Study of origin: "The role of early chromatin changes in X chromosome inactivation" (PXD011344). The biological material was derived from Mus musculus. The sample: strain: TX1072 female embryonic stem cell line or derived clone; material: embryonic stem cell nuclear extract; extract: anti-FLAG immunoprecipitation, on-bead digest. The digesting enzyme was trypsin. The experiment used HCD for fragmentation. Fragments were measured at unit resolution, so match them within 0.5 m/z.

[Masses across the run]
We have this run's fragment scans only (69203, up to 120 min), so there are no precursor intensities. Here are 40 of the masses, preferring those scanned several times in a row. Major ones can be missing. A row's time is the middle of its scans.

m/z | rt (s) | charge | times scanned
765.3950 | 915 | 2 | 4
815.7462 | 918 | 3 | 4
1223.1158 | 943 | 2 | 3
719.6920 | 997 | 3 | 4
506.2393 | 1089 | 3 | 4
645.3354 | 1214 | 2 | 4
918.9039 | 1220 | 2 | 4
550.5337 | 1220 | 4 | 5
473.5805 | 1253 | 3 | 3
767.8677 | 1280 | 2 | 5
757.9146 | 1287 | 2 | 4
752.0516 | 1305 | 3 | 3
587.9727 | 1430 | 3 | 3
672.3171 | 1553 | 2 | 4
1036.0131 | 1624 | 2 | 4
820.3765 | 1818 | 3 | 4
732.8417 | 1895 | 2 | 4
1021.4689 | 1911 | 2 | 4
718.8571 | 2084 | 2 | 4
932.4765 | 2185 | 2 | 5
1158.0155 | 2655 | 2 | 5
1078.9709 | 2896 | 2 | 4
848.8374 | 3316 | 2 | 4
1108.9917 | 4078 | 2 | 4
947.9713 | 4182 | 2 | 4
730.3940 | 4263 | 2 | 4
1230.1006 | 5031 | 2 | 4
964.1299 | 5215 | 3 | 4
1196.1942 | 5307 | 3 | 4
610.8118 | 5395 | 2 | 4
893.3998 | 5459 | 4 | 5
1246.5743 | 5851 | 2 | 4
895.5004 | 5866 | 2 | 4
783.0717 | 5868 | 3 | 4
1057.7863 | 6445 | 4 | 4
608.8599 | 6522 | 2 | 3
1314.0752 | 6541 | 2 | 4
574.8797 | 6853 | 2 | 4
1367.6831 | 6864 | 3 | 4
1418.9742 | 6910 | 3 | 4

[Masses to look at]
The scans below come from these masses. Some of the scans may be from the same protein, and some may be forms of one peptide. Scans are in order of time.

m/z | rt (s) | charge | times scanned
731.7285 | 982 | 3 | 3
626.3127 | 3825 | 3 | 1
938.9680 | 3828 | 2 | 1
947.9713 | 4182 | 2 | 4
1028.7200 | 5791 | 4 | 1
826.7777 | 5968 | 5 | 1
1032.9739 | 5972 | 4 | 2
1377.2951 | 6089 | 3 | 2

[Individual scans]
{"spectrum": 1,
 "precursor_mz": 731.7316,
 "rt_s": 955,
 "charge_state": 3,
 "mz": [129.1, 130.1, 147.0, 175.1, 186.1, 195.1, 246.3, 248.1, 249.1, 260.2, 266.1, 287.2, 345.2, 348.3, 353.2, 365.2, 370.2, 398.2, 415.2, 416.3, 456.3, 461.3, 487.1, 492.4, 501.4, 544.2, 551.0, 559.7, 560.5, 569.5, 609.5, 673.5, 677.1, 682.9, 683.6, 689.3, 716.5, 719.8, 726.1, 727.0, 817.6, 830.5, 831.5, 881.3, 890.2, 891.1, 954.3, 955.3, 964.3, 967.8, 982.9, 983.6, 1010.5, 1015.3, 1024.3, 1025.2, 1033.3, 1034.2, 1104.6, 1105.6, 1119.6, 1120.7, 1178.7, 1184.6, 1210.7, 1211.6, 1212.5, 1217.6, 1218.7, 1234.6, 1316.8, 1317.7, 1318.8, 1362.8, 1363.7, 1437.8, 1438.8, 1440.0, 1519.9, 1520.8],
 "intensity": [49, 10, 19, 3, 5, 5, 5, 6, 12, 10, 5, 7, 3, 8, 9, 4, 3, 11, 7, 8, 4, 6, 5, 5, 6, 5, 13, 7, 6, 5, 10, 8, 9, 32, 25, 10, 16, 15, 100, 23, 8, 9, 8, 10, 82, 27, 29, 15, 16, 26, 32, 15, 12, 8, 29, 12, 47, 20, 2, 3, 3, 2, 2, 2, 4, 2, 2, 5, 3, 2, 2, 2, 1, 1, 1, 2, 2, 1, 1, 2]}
Annotated peaks:
  129.1 y1-H2O
  147.0 y1
  260.2 y2
  287.2 b3
  370.2 y3-H2O
  398.2 b4-NH3
  415.2 b4
  416.3 y7 2+
  492.4 b9 2+
  689.3 y18 3+
  719.8 y12 2+
  726.1 precursor-H2O 3+
  890.2 y15 2+
  954.3 y16 2+
  967.8 b17 2+
  982.9 y17 2+
  1024.3 b18 2+ or y18-H2O 2+
  1033.3 y18 2+
  1210.7 y10
  1211.6 y10 isotope
  1437.8 y12
Top candidate: KTGQPMINLYTDRETGKLK
Confidence: 99%

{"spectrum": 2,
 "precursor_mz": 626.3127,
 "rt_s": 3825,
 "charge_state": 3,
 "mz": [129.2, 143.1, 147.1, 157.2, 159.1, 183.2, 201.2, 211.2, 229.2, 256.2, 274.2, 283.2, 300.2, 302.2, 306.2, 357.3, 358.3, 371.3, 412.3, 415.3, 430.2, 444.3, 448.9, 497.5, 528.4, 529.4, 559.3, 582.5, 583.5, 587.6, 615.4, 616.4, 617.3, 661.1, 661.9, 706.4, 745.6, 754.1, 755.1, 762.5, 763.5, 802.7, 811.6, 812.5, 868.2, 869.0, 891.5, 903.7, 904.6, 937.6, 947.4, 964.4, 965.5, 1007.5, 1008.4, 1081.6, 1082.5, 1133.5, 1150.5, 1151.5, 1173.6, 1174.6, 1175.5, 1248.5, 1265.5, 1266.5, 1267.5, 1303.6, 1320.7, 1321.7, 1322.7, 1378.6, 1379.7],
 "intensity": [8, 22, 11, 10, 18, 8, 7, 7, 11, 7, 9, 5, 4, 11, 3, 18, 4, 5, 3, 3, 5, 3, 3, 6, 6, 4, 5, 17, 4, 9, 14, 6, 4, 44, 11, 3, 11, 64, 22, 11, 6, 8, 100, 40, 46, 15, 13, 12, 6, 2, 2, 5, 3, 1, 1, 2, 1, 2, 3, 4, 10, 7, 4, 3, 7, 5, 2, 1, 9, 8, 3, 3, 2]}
Annotated peaks:
  143.1 b2
  147.1 y1
  159.1 W immonium
  256.2 b3
  357.3 y3
  358.3 y3 isotope
  371.3 b4
  528.4 y5
  587.6 y11 2+
  615.4 y6
  616.4 y6 isotope
  661.1 y12 2+
  754.1 y13 2+
  762.5 y7
  763.5 y7 isotope
  811.6 y14 2+
  868.2 y15 2+
  891.5 y8
  903.7 y16 2+
  1173.6 y11
  1174.6 y11 isotope
  1320.7 y12
  1321.7 y12 isotope
Top candidate: AAIDWFD[Dehydrated]GKEFSGNPIK
Confidence: 75%
Next best: AAIDWFDGKE[Dehydrated]FSGNPIK [10%]
The site of the modification is ambiguous.

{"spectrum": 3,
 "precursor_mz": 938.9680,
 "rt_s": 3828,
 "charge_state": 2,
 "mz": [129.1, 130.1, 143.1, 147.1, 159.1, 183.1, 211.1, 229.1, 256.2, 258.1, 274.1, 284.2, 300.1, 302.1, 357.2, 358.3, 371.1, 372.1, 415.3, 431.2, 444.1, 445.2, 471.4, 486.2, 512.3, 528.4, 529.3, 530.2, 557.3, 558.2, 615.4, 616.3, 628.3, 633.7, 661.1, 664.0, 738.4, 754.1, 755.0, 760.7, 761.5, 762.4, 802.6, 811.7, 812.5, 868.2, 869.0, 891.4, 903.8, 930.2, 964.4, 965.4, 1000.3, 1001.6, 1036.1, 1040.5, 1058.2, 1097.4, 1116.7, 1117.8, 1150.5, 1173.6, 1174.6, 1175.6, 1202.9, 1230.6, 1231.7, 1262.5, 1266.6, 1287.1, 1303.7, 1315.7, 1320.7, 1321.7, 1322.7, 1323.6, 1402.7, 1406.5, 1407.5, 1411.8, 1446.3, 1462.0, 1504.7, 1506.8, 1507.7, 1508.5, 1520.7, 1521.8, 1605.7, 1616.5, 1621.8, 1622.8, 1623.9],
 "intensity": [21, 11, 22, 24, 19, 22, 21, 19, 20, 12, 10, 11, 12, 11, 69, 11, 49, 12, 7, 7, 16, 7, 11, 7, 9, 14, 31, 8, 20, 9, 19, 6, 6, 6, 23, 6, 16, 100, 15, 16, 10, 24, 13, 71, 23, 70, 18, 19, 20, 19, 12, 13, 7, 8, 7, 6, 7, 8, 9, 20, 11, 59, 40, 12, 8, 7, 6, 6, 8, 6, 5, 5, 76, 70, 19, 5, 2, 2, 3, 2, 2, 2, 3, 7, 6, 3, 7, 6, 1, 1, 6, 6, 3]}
Annotated peaks:
  129.1 y1-H2O
  143.1 b2
  147.1 y1
  159.1 W immonium
  256.2 b3
  357.2 y3
  358.3 y3 isotope
  371.1 b4
  372.1 b4 isotope
  471.4 y4
  528.4 y5
  557.3 b5
  558.2 b5 isotope
  615.4 y6
  616.3 y6 isotope
  661.1 y12 2+
  754.1 y13 2+
  762.4 y7
  802.6 y14-H2O 2+
  811.7 y14 2+
  868.2 y15 2+
  930.2 precursor-H2O 2+
  1001.6 y9
  1040.5 y10-H2O
  1097.4 b10-H2O
  1173.6 y11
  1174.6 y11 isotope
  1262.5 b11
  1303.7 y12-NH3
  1320.7 y12
  1321.7 y12 isotope
  1406.5 b13
  1506.8 y13
  1507.7 y13 isotope
  1520.7 b14
  1521.8 b14 isotope
  1621.8 y14
  1622.8 y14 isotope
Top candidate: AAIDWFDGKE[Dehydrated]FSGNPIK
Confidence: 75%
Next best: AAIDWFD[Dehydrated]GKEFSGNPIK [10%]
The site of the modification is ambiguous.

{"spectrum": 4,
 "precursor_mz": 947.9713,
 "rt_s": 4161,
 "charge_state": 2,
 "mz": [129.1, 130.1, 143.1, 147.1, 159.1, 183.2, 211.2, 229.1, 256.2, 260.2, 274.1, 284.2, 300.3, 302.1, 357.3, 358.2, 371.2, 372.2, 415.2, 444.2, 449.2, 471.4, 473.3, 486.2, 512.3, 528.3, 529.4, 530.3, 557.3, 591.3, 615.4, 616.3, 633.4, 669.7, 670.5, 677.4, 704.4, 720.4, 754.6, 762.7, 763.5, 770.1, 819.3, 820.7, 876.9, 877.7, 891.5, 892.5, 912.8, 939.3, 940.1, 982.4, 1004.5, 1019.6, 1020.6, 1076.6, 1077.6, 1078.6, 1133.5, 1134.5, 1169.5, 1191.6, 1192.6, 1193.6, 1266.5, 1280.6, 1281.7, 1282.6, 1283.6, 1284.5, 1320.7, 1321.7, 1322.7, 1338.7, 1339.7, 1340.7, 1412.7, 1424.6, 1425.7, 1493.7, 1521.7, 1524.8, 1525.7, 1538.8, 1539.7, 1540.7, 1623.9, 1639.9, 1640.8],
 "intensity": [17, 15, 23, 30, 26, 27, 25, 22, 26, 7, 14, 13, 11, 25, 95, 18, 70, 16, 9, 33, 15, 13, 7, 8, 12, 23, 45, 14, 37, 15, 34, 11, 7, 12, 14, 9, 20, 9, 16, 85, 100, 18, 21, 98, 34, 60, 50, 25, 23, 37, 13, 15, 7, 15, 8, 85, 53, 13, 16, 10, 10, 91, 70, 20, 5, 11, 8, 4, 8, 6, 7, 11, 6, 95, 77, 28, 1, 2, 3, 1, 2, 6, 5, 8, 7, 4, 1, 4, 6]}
Annotated peaks:
  129.1 y1-H2O
  143.1 b2
  147.1 y1
  159.1 W immonium
  256.2 b3
  260.2 y2
  357.3 y3
  358.2 y3 isotope
  371.2 b4
  372.2 b4 isotope
  471.4 y4
  528.3 y5
  557.3 b5
  615.4 y6
  616.3 y6 isotope
  704.4 b6
  770.1 b14 2+
  819.3 b7
  820.7 y14 2+
  876.9 y15 2+
  891.5 y8
  892.5 y8 isotope
  912.8 y16 2+
  939.3 precursor-H2O 2+
  1004.5 b9
  1019.6 y9
  1020.6 y9 isotope
  1076.6 y10
  1077.6 y10 isotope
  1133.5 b10
  1134.5 b10 isotope
  1191.6 y11
  1192.6 y11 isotope
  1280.6 b11
  1281.7 b11 isotope
  1320.7 y12-H2O
  1321.7 y12-NH3
  1322.7 y12-NH3 isotope
  1338.7 y12
  1339.7 y12 isotope
  1424.6 b13
  1521.7 b14-NH3
  1524.8 y13
  1525.7 y13 isotope
  1538.8 b14
  1539.7 b14 isotope
  1639.9 y14
  1640.8 y14 isotope
Top candidate: AAIDWFDGKEFSGNPIK
Confidence: 99%

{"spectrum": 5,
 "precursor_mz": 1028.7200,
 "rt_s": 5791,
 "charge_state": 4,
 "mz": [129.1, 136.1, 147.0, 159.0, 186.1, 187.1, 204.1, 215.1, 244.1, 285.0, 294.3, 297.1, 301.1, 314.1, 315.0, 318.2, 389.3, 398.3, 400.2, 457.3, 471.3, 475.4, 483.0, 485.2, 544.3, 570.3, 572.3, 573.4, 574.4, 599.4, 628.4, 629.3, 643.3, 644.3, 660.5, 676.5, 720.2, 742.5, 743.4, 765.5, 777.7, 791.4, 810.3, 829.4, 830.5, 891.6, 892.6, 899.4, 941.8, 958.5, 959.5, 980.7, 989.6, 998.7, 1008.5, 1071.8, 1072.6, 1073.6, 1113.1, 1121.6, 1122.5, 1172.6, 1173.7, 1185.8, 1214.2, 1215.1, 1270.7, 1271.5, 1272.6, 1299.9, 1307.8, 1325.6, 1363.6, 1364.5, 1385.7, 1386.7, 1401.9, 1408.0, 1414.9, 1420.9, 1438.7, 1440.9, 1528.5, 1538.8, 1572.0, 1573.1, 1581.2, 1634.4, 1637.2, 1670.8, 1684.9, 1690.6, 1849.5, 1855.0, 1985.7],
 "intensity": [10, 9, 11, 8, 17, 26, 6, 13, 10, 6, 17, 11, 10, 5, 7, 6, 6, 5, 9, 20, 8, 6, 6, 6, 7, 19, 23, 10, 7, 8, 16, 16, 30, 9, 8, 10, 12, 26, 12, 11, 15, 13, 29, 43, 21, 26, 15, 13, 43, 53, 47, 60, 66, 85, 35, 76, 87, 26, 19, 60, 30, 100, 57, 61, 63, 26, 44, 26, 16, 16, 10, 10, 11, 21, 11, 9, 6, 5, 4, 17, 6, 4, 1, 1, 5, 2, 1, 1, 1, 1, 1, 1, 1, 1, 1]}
Annotated peaks:
  129.1 y1-H2O
  136.1 Y immonium
  147.0 y1
  244.1 b2
  294.3 y2
  301.1 b3
  457.3 y3
  544.3 b5
  572.3 y4
  573.4 y4 isotope
  628.4 b11 2+
  643.3 y5
  644.3 y5 isotope
  720.2 b13 2+
  742.5 y6
  743.4 y6 isotope
  791.4 b21 3+
  810.3 b22 3+
  829.4 y7
  830.5 y7 isotope
  958.5 y8
  998.7 b18 2+
  1072.6 b19 2+
  1113.1 b20-H2O 2+
  1172.6 y10
  1173.7 y10 isotope
  1185.8 b21 2+
  1299.9 b24 2+
  1364.5 b25 2+
  1385.7 y12
  1386.7 y12 isotope
  1572.0 y14
  1573.1 y14 isotope
  1684.9 y15
Top candidate: DQGSRHDSEQDN[Ammonia-loss]SDNNTIFVQGLGENVTIESVADYFK
Confidence: 65%

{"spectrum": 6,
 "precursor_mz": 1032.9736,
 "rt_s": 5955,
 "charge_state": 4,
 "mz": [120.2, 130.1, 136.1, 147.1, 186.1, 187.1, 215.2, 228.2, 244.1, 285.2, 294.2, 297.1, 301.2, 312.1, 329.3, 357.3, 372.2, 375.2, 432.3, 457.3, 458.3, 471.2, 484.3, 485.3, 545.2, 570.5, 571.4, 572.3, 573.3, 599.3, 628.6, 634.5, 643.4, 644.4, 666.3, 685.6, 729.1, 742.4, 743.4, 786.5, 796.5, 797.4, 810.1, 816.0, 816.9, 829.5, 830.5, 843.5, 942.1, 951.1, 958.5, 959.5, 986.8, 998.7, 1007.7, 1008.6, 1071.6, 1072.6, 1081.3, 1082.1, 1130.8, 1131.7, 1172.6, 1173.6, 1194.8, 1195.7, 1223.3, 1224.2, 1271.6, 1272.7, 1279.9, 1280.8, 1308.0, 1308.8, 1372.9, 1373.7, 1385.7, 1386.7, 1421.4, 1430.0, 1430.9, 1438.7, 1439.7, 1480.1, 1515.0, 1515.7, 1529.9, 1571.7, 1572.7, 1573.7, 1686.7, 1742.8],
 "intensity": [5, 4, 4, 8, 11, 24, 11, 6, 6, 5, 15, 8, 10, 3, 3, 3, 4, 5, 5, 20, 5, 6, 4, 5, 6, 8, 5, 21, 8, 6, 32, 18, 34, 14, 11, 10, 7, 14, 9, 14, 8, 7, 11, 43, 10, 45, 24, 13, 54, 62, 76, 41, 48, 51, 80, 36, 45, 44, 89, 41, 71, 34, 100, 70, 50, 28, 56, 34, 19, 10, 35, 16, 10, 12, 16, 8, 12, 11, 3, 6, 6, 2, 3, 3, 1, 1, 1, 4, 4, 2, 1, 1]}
Annotated peaks:
  120.2 F immonium
  130.1 y1-NH3
  136.1 Y immonium
  147.1 y1
  244.1 b2
  294.2 y2
  301.2 b3
  457.3 y3
  458.3 y3 isotope
  572.3 y4
  573.3 y4 isotope
  628.6 b11 2+
  643.4 y5
  644.4 y5 isotope
  685.6 b12 2+
  729.1 b13 2+
  742.4 y6
  786.5 b14 2+ or y14 2+
  796.5 b7
  816.0 b22 3+
  829.5 y7
  830.5 y7 isotope
  951.1 b17 2+
  958.5 y8
  959.5 y8 isotope
  986.8 b27 3+
  1007.7 b18 2+
  1071.6 y9
  1081.3 b19 2+
  1130.8 b20 2+
  1172.6 y10
  1173.6 y10 isotope
  1194.8 b21 2+
  1271.6 y11
  1272.7 y11 isotope
  1279.9 y23 2+ or b23 2+
  1308.0 b24 2+
  1372.9 b25 2+
  1385.7 y12
  1386.7 y12 isotope
  1438.7 b13-H2O
  1439.7 b13-NH3
Top candidate: DQGSRHDSEQDNSDNNTIFVQGLGENVTIESVADYFK
Confidence: 99%

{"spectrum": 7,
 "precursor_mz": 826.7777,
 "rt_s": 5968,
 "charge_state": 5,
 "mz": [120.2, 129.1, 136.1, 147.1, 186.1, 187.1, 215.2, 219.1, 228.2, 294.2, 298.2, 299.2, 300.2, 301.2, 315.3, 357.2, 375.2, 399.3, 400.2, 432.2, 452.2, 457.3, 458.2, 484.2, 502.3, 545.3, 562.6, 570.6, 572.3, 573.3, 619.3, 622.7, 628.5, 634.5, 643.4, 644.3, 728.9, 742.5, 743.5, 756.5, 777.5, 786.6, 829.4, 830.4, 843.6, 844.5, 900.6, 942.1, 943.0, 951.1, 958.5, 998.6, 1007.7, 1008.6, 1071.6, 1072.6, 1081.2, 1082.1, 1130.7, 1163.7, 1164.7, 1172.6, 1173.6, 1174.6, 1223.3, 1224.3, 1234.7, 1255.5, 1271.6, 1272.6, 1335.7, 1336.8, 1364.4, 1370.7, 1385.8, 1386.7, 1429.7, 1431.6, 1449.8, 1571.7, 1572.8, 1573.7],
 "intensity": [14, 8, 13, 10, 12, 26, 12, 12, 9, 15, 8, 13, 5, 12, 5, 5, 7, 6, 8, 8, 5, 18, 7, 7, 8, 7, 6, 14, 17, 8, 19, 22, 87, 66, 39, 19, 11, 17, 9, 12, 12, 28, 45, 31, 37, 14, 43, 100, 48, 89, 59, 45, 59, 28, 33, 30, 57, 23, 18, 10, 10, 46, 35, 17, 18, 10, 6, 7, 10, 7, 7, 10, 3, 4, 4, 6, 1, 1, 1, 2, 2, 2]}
Annotated peaks:
  120.2 F immonium
  129.1 y1-H2O
  136.1 Y immonium
  147.1 y1
  294.2 y2
  301.2 b3
  457.3 y3
  458.2 y3 isotope
  570.6 b10 2+
  572.3 y4
  573.3 y4 isotope
  628.5 b11 2+
  643.4 y5
  644.3 y5 isotope
  728.9 b13 2+
  742.5 y6
  743.5 y6 isotope
  786.6 y14 2+ or b14 2+
  829.4 y7
  830.4 y7 isotope
  958.5 y8
  1007.7 b18 2+
  1071.6 y9
  1081.2 b19 2+
  1172.6 y10
  1173.6 y10 isotope
  1255.5 b11
  1364.4 b25-H2O 2+
  1385.8 y12
Top candidate: DQGSRHDSEQDNSDN[Deamidated]NTIFVQGLGENVTIESVADYFK
Confidence: 25%
Next best: DQGSRHDSEQDN[Deamidated]SDNNTIFVQGLGENVTIESVADYFK [20%]; DQGSRHDSEQDNSDNNTIFVQGLGENVTIESVADYFK picked at isotope +1 [15%]; DQGSRHDSEQDNSDNN[Deamidated]TIFVQGLGENVTIESVADYFK [10%]

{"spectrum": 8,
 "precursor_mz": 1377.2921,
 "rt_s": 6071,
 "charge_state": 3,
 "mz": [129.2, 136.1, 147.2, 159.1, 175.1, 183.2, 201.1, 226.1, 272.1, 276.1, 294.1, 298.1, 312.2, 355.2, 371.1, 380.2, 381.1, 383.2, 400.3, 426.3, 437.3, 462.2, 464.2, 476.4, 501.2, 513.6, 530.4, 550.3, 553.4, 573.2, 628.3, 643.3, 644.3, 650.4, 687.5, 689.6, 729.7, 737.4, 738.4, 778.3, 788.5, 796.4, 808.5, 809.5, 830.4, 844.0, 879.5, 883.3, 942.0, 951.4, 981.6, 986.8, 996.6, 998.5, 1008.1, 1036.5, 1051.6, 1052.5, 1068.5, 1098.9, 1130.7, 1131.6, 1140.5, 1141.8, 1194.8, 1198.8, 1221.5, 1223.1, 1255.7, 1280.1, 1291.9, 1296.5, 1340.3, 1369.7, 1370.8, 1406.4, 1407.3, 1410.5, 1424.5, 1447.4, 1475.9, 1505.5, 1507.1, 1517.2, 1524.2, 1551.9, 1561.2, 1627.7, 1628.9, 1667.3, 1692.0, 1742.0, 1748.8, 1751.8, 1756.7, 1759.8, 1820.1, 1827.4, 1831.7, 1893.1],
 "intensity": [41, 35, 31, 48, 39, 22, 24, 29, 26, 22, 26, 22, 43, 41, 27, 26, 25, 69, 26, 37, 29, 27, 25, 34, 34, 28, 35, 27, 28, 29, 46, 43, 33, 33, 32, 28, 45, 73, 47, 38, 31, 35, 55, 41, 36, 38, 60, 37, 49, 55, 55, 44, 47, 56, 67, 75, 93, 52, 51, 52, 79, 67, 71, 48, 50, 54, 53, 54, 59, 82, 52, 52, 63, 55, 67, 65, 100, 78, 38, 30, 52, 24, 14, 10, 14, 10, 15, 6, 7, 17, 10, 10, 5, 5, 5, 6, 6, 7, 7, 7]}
Compared with scan 6, the neutral mass is about 0.99 Da heavier. Recurring here: that scan's b7, b11 2+, b17 2+, b18 2+, y1, y2 and y5.
Annotated peaks:
  129.2 y1-H2O
  136.1 Y immonium
  147.2 y1
  226.1 b2-H2O
  294.1 y2
  628.3 b11 2+
  643.3 y5
  796.4 b7
  844.0 b15 2+
  883.3 b8
  951.4 b17 2+
  1008.1 b18 2+
  1140.5 b10
  1223.1 y22 2+
  1255.7 b11
  1280.1 b23 2+ or y23 2+
  1296.5 y35 3+
  1369.7 b12
  1742.0 y16
Top candidate: DQGSRHDSEQDNSDN[Deamidated]NTIFVQGLGENVTIESVADYFK
Confidence: 50%
Next best: DQGSRHDSEQDN[Deamidated]SDNNTIFVQGLGENVTIESVADYFK [20%]; DQGSRHDSEQDNSDNN[Deamidated]TIFVQGLGENVTIESVADYFK [10%]
The site of the modification is ambiguous.

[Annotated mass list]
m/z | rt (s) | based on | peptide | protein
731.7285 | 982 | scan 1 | KTGQPMINLYTDRETGKLK | Fus
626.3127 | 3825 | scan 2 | AAIDWFD[Dehydrated]GKEFSGNPIK (site uncertain) | Fus
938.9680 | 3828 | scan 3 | AAIDWFDGKE[Dehydrated]FSGNPIK (site uncertain) | Fus
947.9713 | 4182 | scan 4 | AAIDWFDGKEFSGNPIK | Fus
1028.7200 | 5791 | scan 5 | DQGSRHDSEQDN[Ammonia-loss]SDNNTIFVQGLGENVTIESVADYFK (uncertain) | Fus, if the peptide is right
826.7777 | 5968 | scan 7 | DQGSRHDSEQDNSDN[Deamidated]NTIFVQGLGENVTIESVADYFK (only a guess) | Fus, if the peptide is right
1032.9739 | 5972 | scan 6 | DQGSRHDSEQDNSDNNTIFVQGLGENVTIESVADYFK | Fus
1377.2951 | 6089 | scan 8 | DQGSRHDSEQDNSDN[Deamidated]NTIFVQGLGENVTIESVADYFK (site uncertain) | Fus

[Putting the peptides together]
- Scans 1, 2, 3, 4, 6 and 8: 3 peptides of RNA-binding protein FUS (Fus, P56959). These scans cover residues 263-299, 309-327 and 342-358 of its 518 residues. Scans 5 and 7 may belong here too.